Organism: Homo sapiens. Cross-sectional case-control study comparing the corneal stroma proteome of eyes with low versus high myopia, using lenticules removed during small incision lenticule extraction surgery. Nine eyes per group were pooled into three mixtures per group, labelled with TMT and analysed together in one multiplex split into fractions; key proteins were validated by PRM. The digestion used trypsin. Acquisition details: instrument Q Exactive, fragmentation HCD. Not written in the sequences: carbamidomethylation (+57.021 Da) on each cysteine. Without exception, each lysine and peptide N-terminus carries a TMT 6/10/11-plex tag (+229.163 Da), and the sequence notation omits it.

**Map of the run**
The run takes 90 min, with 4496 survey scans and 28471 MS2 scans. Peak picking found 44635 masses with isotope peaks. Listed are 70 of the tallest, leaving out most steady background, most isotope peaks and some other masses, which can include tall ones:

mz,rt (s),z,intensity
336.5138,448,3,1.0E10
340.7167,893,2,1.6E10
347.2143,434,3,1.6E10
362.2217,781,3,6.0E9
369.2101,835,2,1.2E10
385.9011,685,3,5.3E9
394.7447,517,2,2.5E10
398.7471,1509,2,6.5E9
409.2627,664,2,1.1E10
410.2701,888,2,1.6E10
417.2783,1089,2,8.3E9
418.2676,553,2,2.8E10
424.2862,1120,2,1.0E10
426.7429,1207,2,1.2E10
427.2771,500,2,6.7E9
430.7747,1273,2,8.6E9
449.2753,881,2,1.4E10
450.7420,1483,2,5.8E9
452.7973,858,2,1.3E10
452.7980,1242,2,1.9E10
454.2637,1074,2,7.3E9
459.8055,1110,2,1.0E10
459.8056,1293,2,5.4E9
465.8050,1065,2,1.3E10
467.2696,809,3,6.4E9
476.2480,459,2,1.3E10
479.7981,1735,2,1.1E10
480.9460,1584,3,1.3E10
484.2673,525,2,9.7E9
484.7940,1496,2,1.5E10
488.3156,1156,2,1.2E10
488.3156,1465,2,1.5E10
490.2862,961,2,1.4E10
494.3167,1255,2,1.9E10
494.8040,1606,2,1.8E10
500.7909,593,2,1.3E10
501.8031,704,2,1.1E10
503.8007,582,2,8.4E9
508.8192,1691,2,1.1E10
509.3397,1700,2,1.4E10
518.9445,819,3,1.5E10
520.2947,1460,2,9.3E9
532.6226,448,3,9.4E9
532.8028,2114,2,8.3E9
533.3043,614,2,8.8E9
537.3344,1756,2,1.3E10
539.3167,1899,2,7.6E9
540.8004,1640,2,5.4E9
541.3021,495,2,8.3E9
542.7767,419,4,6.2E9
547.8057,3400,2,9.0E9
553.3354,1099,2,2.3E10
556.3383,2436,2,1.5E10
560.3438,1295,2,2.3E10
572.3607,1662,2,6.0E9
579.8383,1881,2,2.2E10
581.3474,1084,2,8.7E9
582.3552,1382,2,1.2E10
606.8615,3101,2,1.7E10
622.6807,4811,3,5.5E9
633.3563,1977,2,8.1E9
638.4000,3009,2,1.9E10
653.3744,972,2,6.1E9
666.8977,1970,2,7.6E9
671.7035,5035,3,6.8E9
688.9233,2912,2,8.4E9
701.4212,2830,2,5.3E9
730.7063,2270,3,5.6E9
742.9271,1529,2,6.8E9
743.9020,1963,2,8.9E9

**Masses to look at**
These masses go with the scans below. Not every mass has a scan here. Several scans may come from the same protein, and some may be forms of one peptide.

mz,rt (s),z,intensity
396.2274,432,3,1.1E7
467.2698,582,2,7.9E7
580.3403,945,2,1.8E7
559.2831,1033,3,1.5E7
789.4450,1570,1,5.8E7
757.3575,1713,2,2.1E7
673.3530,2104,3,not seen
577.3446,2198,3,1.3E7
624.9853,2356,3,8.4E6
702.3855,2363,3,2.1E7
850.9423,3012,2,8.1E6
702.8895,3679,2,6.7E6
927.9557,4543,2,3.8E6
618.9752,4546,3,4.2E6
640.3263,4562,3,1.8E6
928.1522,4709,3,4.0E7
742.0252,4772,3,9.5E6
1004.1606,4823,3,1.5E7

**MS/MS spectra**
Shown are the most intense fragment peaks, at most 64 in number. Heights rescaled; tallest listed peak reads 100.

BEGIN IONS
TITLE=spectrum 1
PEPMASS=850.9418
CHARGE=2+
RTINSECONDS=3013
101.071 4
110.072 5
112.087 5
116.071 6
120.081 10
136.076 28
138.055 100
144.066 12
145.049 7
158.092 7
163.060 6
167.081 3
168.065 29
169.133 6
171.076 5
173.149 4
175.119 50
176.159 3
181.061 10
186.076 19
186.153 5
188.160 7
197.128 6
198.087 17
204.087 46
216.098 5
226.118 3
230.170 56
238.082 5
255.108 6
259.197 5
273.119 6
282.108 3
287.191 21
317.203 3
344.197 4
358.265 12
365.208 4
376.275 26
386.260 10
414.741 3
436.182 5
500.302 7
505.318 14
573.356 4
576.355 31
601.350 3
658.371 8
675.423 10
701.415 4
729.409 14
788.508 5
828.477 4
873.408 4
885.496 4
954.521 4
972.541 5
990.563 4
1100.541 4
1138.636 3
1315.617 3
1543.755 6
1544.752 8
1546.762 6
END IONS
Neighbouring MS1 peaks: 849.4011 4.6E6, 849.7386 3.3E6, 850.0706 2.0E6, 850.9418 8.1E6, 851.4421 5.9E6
Top hit: GVNTGAVGSYIYDR
Certainty: 99%
Next best: nothing close
Source protein: Cysteine-rich protein 2 (CRIP2, P52943)
Peak identities: 112.087 -> imm(R-NH3); 136.076 -> imm(Y); 158.092 -> y1-NH3; 175.119 -> y1; 230.170 -> intact tag; 259.197 -> a1; 273.119 -> y2-NH3; 287.191 -> b1; 358.265 -> a2; 386.260 -> b2; 436.182 -> y3-NH3; 500.302 -> b3; 573.356 -> a4; 601.350 -> b4; 658.371 -> b5; 701.415 -> a6; 729.409 -> b6; 828.477 -> b7; 873.408 -> y7; 885.496 -> b8; 954.521 -> b9-H2O; 1100.541 -> y10; 1315.617 -> y12

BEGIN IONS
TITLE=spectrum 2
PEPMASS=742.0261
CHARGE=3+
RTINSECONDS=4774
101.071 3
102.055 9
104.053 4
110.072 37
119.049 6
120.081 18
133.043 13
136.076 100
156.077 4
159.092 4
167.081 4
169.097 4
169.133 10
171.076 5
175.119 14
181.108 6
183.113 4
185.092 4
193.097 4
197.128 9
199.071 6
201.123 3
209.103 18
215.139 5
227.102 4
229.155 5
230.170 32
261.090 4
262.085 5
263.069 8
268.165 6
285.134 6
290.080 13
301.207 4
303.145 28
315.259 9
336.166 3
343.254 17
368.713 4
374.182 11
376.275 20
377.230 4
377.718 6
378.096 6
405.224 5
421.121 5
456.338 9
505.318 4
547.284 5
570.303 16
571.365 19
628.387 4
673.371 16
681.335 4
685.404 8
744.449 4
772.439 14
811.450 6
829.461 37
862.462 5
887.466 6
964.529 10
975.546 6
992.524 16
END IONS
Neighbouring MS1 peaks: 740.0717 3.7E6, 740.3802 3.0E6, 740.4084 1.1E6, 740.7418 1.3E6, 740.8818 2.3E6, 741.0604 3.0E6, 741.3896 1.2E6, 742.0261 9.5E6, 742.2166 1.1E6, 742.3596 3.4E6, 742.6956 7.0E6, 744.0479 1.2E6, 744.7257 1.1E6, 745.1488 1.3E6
Top hit: IIDGGSGYLCEMEPVAHF
Certainty: 99%
Next best: nothing close
Source protein: Cartilage acidic protein 1 (CRTAC1, Q9NQ79)
Peak identities: 102.055 -> imm(E); 104.053 -> imm(M); 110.072 -> imm(H); 120.081 -> imm(F); 133.043 -> imm(C(cam)); 136.076 -> imm(Y); 169.133 -> int. PV-CO; 181.108 -> int. AH-CO; 197.128 -> int. PV; 209.103 -> int. AH; 227.102 -> int. EP; 230.170 -> intact tag; 261.090 -> int. EM; 262.085 -> int. CE-CO; 268.165 -> int. PVA; 285.134 -> y2-H2O; 290.080 -> int. CE; 303.145 -> y2; 315.259 -> a1; 343.254 -> b1; 374.182 -> y3; 405.224 -> int. PVAH; 421.121 -> int. CEM; 456.338 -> b2; 570.303 -> y5; 571.365 -> b3; 628.387 -> b4; 681.335 -> y6-H2O; 685.404 -> b5; 744.449 -> a6; 772.439 -> b6; 811.450 -> b7-H2O; 829.461 -> b7; 964.529 -> a8; 992.524 -> b8

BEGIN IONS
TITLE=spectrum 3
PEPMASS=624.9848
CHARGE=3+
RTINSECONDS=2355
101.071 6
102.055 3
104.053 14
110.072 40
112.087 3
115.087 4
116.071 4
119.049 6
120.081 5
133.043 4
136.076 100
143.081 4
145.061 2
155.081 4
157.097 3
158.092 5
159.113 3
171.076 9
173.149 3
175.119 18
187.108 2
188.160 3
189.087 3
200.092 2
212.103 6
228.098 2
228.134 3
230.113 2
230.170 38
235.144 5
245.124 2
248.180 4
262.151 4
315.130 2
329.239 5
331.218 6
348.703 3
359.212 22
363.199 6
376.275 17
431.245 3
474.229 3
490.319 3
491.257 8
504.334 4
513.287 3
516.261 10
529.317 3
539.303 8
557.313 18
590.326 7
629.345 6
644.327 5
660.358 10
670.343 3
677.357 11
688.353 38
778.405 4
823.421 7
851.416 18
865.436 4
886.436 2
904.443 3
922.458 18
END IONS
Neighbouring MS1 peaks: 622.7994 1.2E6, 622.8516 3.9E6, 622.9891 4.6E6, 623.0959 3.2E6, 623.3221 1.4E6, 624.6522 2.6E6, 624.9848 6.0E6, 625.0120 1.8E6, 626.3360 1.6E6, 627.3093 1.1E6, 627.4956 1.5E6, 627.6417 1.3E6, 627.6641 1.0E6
Top hit: EPTMYVGSTSVQTSR with an M+1 precursor
Certainty: 99%
Next best: nothing close
Source protein: Complement C1s subcomponent (C1S, P09871)
Peak identities: 101.071 -> imm(Q); 102.055 -> imm(E); 104.053 -> imm(M); 112.087 -> imm(R-NH3); 136.076 -> imm(Y); 145.061 -> int. GS; 157.097 -> int. VG; 158.092 -> y1-NH3; 159.113 -> int. SV-CO; 171.076 -> int. ST-H2O; 175.119 -> y1; 187.108 -> int. SV; 189.087 -> int. ST; 212.103 -> int. QT-H2O; 228.134 -> int. VQ; 230.113 -> int. QT; 230.170 -> intact tag; 245.124 -> y2-NH3; 262.151 -> y2; 331.218 -> a1; 359.212 -> b1; 363.199 -> y3; 474.229 -> y4-NH3; 491.257 -> y4; 529.317 -> a3; 539.303 -> b3-H2O; 557.313 -> b3; 590.326 -> y5; 660.358 -> a4; 670.343 -> b4-H2O; 677.357 -> y6; 688.353 -> b4; 778.405 -> y7; 823.421 -> a5; 851.416 -> b5; 865.436 -> y8; 904.443 -> y9-H2O; 922.458 -> y9

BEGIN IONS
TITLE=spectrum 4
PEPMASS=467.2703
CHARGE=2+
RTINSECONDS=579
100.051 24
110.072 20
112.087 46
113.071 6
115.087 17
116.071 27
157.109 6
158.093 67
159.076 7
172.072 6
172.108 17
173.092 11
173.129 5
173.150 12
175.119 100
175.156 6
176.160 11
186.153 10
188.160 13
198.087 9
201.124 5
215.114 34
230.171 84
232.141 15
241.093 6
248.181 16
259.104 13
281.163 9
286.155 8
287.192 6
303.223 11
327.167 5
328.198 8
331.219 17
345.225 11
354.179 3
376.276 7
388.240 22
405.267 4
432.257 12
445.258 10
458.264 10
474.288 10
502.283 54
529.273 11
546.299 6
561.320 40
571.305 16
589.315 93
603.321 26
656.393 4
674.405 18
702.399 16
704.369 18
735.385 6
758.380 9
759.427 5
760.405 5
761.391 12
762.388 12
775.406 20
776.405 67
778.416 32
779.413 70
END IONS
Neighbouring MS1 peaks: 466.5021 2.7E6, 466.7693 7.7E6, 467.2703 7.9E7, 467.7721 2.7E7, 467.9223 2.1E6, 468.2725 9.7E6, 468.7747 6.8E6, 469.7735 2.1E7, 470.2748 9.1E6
Top hit: TGNSLGR
Certainty: 99%
Next best: nothing close
Source protein: Aquaporin-1 (AQP1, P29972)
Peak identities: 112.087 -> imm(R-NH3); 157.109 -> y1-H2O; 158.093 -> y1-NH3; 172.072 -> int. GN; 173.129 -> int. SL-CO; 175.119 -> y1; 201.124 -> int. SL; 215.114 -> y2-NH3; 230.171 -> intact tag; 232.141 -> y2; 241.093 -> int. GNS-H2O; 259.104 -> int. GNS; 303.223 -> a1; 328.198 -> y3-NH3; 331.219 -> b1; 345.225 -> y3; 388.240 -> b2; 432.257 -> y4; 458.264 -> prec-H2O²⁺; 474.288 -> a3; 502.283 -> b3; 529.273 -> y5-NH3; 546.299 -> y5; 561.320 -> a4; 571.305 -> b4-H2O; 589.315 -> b4; 603.321 -> y6; 674.405 -> a5; 702.399 -> b5; 759.427 -> b6

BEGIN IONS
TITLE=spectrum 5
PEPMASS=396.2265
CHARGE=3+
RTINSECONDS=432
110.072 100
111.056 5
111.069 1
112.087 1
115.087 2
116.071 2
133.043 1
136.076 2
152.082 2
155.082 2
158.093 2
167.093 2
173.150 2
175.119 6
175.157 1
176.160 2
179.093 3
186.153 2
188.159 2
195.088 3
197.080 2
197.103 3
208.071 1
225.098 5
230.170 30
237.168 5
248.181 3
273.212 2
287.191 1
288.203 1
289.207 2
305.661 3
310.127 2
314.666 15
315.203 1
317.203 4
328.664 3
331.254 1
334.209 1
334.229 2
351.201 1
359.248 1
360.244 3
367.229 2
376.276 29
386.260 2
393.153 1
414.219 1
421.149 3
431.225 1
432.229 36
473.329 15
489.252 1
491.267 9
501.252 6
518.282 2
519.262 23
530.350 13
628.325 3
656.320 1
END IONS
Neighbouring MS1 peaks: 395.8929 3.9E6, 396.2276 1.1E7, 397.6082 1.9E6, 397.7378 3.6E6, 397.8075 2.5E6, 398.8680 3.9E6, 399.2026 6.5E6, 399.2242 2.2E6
Top hit: SDSHGPK with an M+1 precursor
Certainty: 99%
Next best: nothing close
Source protein: Cytoskeleton-associated protein 4 (CKAP4, Q07065)
Peak identities: 110.072 -> imm(H); 155.082 -> int. GP; 167.093 -> int. HG-CO; 195.088 -> int. HG; 197.103 -> int. SH-CO; 225.098 -> int. SH; 230.170 -> intact tag; 237.168 -> y2²⁺; 289.207 -> a1; 317.203 -> b1; 328.664 -> b4²⁺; 334.209 -> y4²⁺; 359.248 -> y1-NH3; 376.276 -> y1; 414.219 -> b2-H2O; 432.229 -> b2; 473.329 -> y2; 491.267 -> a3; 501.252 -> b3-H2O; 519.262 -> b3; 530.350 -> y3; 628.325 -> a4; 656.320 -> b4

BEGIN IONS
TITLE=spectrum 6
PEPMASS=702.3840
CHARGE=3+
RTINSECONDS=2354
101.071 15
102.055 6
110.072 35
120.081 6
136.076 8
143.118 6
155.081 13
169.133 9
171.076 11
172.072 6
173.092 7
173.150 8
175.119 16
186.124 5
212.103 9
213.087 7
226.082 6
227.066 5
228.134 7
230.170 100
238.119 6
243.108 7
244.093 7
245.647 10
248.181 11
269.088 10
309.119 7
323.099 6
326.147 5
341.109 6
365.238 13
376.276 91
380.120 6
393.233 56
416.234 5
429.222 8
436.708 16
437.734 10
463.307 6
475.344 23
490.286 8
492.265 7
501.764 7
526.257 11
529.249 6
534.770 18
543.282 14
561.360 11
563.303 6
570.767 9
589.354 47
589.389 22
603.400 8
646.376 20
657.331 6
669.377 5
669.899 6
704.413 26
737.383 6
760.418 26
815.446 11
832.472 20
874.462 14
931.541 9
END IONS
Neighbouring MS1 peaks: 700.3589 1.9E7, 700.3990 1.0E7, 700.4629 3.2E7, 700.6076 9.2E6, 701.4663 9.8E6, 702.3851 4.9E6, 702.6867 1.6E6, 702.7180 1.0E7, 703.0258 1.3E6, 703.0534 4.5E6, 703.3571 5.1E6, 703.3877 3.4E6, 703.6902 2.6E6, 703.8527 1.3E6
Top hit: YPVGNNQTAVQDNVK
Certainty: 99%
Next best: nothing close
Source protein: Aquaporin-1 (AQP1, P29972)
Peak identities: 101.071 -> imm(Q); 136.076 -> imm(Y); 155.081 -> int. TA-H2O; 172.072 -> int. GN; 173.092 -> int. TA; 228.134 -> int. VQ; 230.170 -> intact tag; 243.108 -> int. NQ; 244.093 -> int. QD; 365.238 -> a1; 376.276 -> y1; 393.233 -> b1; 475.344 -> y2; 490.286 -> b2; 561.360 -> a3; 589.354 -> b3; 589.389 -> y3; 646.376 -> b4; 704.413 -> y4; 760.418 -> b5; 815.446 -> y5-NH3; 832.472 -> y5; 874.462 -> b6; 931.541 -> y6

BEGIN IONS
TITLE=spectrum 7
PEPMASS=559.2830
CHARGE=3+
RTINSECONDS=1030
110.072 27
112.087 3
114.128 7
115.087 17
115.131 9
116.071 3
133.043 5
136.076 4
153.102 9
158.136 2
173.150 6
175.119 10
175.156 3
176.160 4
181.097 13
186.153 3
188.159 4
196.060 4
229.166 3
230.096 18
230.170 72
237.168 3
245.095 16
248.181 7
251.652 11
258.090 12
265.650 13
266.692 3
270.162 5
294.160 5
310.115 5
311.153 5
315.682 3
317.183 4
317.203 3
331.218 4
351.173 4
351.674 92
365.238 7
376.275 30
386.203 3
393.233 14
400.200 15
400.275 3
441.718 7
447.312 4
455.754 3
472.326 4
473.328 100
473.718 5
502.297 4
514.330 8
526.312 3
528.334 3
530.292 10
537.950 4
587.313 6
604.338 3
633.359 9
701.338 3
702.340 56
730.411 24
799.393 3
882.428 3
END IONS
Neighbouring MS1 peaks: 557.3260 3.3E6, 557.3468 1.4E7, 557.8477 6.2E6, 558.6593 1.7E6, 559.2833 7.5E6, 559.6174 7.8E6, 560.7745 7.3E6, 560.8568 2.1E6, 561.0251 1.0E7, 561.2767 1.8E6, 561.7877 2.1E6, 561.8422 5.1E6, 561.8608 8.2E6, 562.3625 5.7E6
Top hit: YHGDPM(ox)PCPK
Certainty: 99%
Next best: nothing close
Source protein: Complement C1s subcomponent (C1S, P09871)
Peak identities: 110.072 -> imm(H); 133.043 -> imm(C(cam)); 136.076 -> imm(Y); 230.096 -> int. PC-CO; 230.170 -> intact tag; 237.168 -> y2²⁺; 245.095 -> int. PM(ox); 258.090 -> int. PC; 265.650 -> b2²⁺; 294.160 -> b3²⁺; 310.115 -> int. HGD; 317.183 -> y3²⁺; 351.674 -> b4²⁺; 365.238 -> a1; 376.275 -> y1; 393.233 -> b1; 400.200 -> b5²⁺; 473.328 -> y2; 473.718 -> b6²⁺; 502.297 -> a2; 530.292 -> b2; 537.950 -> prec-CH4SO³⁺; 587.313 -> b3; 633.359 -> y3; 702.340 -> b4; 730.411 -> y4; 799.393 -> b5; 882.428 -> b6-CH4SO

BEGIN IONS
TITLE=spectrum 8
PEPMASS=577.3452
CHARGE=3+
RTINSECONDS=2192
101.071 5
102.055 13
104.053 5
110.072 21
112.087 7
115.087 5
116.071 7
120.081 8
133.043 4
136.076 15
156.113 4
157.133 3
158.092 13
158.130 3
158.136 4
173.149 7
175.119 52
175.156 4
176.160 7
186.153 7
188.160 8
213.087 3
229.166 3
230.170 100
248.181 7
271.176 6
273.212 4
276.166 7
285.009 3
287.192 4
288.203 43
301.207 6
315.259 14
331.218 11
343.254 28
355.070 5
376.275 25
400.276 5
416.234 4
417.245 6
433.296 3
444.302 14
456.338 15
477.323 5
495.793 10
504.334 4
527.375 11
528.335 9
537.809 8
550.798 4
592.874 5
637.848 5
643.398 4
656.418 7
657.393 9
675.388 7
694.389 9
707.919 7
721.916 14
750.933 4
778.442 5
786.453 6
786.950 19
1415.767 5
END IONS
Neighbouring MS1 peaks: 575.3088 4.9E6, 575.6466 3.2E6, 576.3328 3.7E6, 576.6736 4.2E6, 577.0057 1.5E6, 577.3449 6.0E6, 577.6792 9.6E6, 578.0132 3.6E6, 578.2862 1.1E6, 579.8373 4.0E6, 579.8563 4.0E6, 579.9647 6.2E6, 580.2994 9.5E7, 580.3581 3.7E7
Top hit: LIAEGNKEELR
Certainty: 99%
Next best: nothing close
Source protein: Phosphopentomutase (PGM2, Q96G03)
Peak identities: 102.055 -> imm(E); 112.087 -> imm(R-NH3); 158.092 -> y1-NH3; 175.119 -> y1; 230.170 -> intact tag; 271.176 -> y2-NH3; 288.203 -> y2; 315.259 -> a1; 343.254 -> b1; 417.245 -> y3; 456.338 -> b2; 527.375 -> b3; 537.809 -> y7²⁺; 592.874 -> b7²⁺; 637.848 -> y9²⁺; 656.418 -> b4; 657.393 -> b8²⁺; 694.389 -> y10²⁺; 721.916 -> b9²⁺

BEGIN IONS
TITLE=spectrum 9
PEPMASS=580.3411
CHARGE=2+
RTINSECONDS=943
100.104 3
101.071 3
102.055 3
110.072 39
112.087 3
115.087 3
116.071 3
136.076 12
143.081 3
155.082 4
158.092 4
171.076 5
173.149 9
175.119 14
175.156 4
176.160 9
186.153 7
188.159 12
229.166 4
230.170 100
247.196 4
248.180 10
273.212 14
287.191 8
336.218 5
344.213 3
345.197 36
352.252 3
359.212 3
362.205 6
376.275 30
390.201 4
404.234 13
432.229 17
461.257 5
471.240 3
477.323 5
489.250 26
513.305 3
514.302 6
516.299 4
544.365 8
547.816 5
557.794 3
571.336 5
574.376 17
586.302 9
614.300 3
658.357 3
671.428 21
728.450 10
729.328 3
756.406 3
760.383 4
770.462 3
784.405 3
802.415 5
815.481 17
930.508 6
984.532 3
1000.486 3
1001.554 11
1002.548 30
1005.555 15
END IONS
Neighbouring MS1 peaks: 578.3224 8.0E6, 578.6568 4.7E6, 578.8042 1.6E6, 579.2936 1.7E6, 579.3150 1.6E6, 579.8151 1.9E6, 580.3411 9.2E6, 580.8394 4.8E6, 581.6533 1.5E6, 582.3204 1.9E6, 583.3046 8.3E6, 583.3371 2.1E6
Top hit: DSGPPTK
Certainty: 99%
Next best: nothing close
Source protein: Nuclear ubiquitous casein and cyclin-dependent kinase substrate 1 (NUCKS1, Q9H1E3)
Peak identities: 230.170 -> intact tag; 336.218 -> y4²⁺; 345.197 -> b1; 376.275 -> y1; 404.234 -> a2; 432.229 -> b2; 461.257 -> a3; 471.240 -> b3-H2O; 477.323 -> y2; 489.250 -> b3; 571.336 -> prec-H2O²⁺; 574.376 -> y3; 586.302 -> b4; 671.428 -> y4; 728.450 -> y5; 756.406 -> a6; 784.405 -> b6; 815.481 -> y6

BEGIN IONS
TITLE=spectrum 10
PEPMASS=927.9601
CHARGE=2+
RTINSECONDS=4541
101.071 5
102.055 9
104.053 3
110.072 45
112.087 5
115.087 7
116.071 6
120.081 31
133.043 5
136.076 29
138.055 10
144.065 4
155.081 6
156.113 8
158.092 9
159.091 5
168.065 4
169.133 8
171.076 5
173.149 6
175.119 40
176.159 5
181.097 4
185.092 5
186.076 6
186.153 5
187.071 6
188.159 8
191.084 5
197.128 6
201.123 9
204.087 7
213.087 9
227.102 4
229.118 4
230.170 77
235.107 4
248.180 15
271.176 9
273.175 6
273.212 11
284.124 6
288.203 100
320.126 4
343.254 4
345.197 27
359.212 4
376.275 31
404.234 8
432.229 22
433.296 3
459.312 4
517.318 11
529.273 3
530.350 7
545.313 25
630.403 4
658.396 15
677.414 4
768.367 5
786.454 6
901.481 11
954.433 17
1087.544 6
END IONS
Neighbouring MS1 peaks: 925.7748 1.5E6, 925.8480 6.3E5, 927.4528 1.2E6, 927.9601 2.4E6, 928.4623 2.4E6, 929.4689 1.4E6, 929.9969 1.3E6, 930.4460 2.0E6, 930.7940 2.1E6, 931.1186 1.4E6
Top hit: DSLLQDGEFSMDLR
Certainty: 99%
Next best: nothing close
Source protein: Profilin-1 (PFN1, P07737)
Peak identities: 101.071 -> imm(Q); 102.055 -> imm(E); 104.053 -> imm(M); 112.087 -> imm(R-NH3); 120.081 -> imm(F); 158.092 -> y1-NH3; 175.119 -> y1; 187.071 -> int. GE; 201.123 -> int. SL; 229.118 -> int. DL; 230.170 -> intact tag; 235.107 -> int. FS; 271.176 -> y2-NH3; 288.203 -> y2; 345.197 -> b1; 404.234 -> a2; 432.229 -> b2; 517.318 -> a3; 545.313 -> b3; 630.403 -> a4; 658.396 -> b4; 768.367 -> y6; 786.454 -> b5; 901.481 -> b6; 954.433 -> y8; 1087.544 -> b8

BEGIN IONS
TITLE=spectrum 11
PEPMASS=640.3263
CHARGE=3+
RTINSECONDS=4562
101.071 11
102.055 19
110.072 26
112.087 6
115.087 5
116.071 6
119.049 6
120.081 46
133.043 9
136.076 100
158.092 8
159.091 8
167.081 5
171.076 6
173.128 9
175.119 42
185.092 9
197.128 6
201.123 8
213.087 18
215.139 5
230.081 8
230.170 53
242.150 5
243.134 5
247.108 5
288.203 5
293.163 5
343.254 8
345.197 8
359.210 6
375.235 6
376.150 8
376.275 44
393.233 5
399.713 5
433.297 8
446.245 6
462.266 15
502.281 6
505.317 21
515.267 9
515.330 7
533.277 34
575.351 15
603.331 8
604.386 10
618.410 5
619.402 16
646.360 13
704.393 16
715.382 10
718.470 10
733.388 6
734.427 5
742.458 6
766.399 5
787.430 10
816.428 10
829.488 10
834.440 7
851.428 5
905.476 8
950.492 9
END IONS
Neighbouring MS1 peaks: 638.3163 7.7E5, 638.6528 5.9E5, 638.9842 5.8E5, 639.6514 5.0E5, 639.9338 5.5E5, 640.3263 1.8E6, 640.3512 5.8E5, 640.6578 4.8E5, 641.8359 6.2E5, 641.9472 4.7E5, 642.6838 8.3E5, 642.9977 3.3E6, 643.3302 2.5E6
Top hit: N(deam)TSISTAYM(ox)ELSSLR
Certainty: 99%
Next best: nothing close
Source protein: Immunoglobulin heavy variable 1-8 (IGHV1-8, P0DP01)
Peak identities: 102.055 -> imm(E); 112.087 -> imm(R-NH3); 136.076 -> imm(Y); 158.092 -> y1-NH3; 175.119 -> y1; 230.170 -> intact tag; 288.203 -> y2; 345.197 -> b1; 375.235 -> y3; 446.245 -> b2; 462.266 -> y4; 515.267 -> b3-H2O; 533.277 -> b3; 575.351 -> y5; 646.360 -> b4; 704.393 -> y6; 715.382 -> b5-H2O; 733.388 -> b5; 787.430 -> y7-CH4SO; 816.428 -> b6-H2O; 834.440 -> b6; 851.428 -> y7; 905.476 -> b7; 950.492 -> y8-CH4SO

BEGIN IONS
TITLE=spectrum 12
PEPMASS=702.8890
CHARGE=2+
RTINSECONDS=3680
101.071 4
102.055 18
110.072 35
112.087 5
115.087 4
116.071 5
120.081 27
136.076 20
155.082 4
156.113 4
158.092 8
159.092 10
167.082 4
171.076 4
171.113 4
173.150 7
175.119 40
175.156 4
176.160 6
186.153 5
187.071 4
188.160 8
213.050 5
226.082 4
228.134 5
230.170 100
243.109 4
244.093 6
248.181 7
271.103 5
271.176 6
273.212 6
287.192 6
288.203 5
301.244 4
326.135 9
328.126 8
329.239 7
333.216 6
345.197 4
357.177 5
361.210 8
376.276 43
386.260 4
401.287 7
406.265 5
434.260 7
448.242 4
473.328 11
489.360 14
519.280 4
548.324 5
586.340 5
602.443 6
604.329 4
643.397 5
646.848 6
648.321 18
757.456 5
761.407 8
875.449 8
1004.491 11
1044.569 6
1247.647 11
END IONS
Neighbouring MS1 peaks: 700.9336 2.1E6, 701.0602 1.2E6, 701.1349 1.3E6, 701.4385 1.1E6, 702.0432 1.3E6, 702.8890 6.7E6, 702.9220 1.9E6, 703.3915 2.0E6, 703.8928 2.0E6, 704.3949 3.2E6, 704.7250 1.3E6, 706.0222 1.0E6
Top hit: MSAEINEIIR
Certainty: 99%
Next best: nothing close
Source protein: Vinculin (VCL, P18206)
Peak identities: 102.055 -> imm(E); 112.087 -> imm(R-NH3); 158.092 -> y1-NH3; 175.119 -> y1; 230.170 -> intact tag; 271.176 -> y2-NH3; 288.203 -> y2; 333.216 -> a1; 357.177 -> int. EIN; 361.210 -> b1; 401.287 -> y3; 448.242 -> b2; 519.280 -> b3; 648.321 -> b4; 757.456 -> y6; 761.407 -> b5; 875.449 -> b6; 1004.491 -> b7; 1044.569 -> y9

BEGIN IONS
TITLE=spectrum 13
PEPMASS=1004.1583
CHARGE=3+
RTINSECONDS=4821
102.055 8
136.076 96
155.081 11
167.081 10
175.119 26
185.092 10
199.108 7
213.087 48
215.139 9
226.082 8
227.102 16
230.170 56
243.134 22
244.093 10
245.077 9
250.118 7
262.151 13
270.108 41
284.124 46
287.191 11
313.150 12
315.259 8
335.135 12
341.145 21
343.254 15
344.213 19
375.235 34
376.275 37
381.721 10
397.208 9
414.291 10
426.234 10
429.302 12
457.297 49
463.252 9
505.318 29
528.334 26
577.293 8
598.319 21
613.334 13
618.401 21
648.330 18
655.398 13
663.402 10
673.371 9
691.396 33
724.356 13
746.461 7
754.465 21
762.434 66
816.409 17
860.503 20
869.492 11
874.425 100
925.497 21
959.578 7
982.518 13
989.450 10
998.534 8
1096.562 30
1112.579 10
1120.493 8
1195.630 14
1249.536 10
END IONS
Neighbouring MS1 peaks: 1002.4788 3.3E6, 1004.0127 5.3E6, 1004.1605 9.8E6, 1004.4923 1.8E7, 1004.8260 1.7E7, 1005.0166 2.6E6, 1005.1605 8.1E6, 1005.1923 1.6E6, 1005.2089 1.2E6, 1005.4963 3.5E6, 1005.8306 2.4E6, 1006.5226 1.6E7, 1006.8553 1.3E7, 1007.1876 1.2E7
Top hit: IANYAYGNVGPDALIEMDPEASDLSR
Certainty: 99%
Next best: nothing close
Source protein: Cartilage acidic protein 1 (CRTAC1, Q9NQ79)
Peak identities: 102.055 -> imm(E); 136.076 -> imm(Y); 155.081 -> int. GP; 175.119 -> y1; 185.092 -> int. PD-CO; 199.108 -> int. PE-CO; 213.087 -> int. PD; 215.139 -> int. IE-CO; 227.102 -> int. PE; 230.170 -> intact tag; 243.134 -> int. IE; 262.151 -> y2; 270.108 -> int. GPD; 284.124 -> int. PDA; 315.259 -> a1; 335.135 -> int. YGN; 341.145 -> int. GPDA; 343.254 -> b1; 375.235 -> y3; 397.208 -> int. PDAL; 414.291 -> b2; 528.334 -> b3; 577.293 -> y5; 648.330 -> y6; 663.402 -> a4; 691.396 -> b4; 762.434 -> b5; 874.425 -> y8; 925.497 -> b6; 982.518 -> b7; 989.450 -> y9; 1096.562 -> b8; 1120.493 -> y10; 1195.630 -> b9; 1249.536 -> y11

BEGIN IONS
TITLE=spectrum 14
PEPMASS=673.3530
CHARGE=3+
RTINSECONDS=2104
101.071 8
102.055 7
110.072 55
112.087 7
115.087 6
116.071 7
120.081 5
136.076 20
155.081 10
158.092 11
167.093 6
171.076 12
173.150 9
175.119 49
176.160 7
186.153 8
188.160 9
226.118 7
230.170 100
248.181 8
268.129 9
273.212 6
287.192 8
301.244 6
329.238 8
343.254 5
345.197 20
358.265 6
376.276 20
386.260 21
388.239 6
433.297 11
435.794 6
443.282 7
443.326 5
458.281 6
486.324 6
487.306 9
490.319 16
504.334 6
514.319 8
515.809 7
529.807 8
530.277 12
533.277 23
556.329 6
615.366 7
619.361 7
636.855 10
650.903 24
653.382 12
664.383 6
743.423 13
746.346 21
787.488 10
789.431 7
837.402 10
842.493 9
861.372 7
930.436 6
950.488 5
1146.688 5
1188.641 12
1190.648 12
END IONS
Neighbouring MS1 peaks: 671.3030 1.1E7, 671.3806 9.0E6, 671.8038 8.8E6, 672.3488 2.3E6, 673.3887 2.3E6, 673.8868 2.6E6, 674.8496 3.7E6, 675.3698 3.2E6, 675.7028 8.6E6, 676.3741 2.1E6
Top hit: DKPVCVN(deam)TYGSYR
Certainty: 70%
Next best: nothing close
Source protein: Cartilage acidic protein 1 (CRTAC1, Q9NQ79), if the peptide is right
Peak identities: 112.087 -> imm(R-NH3); 136.076 -> imm(Y); 158.092 -> y1-NH3; 175.119 -> y1; 230.170 -> intact tag; 345.197 -> b1; 529.807 -> b5²⁺; 636.855 -> b7²⁺; 746.346 -> y6; 861.372 -> y7

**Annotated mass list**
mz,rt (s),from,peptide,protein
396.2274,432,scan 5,SDSHGPK with an M+1 precursor,CKAP4
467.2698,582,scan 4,TGNSLGR,AQP1
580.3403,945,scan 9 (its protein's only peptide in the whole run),DSGPPTK,NUCKS1 (rests on one peptide)
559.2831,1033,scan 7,YHGDPM(ox)PCPK,C1S
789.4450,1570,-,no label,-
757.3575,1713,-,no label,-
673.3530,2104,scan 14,DKPVCVN(deam)TYGSYR (uncertain),"CRTAC1, if the peptide is right"
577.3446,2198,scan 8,LIAEGNKEELR,PGM2
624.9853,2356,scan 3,EPTMYVGSTSVQTSR with an M+1 precursor,C1S
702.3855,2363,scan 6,YPVGNNQTAVQDNVK,AQP1
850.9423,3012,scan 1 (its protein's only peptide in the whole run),GVNTGAVGSYIYDR,CRIP2 (rests on one peptide)
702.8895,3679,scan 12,MSAEINEIIR,VCL
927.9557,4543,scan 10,DSLLQDGEFSMDLR,PFN1
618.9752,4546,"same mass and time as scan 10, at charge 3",DSLLQDGEFSMDLR,PFN1
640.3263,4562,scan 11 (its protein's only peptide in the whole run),N(deam)TSISTAYM(ox)ELSSLR,IGHV1-8 (rests on one peptide)
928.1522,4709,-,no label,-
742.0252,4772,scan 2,IIDGGSGYLCEMEPVAHF,CRTAC1
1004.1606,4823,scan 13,IANYAYGNVGPDALIEMDPEASDLSR,CRTAC1

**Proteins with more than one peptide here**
- Scans 2 and 13: 2 peptides of Cartilage acidic protein 1 (CRTAC1, Q9NQ79). These scans cover residues 195-220 and 476-493 of its 661 residues. Scan 14 may belong here too.
- Scans 3 and 7: 2 peptides of Complement C1s subcomponent (C1S, P09871). These scans cover residues 287-296 and 482-496 of its 688 residues.
- Scans 4 and 6: 2 peptides of Aquaporin-1 (AQP1, P29972). These scans cover residues 37-51 and 120-126 of its 269 residues.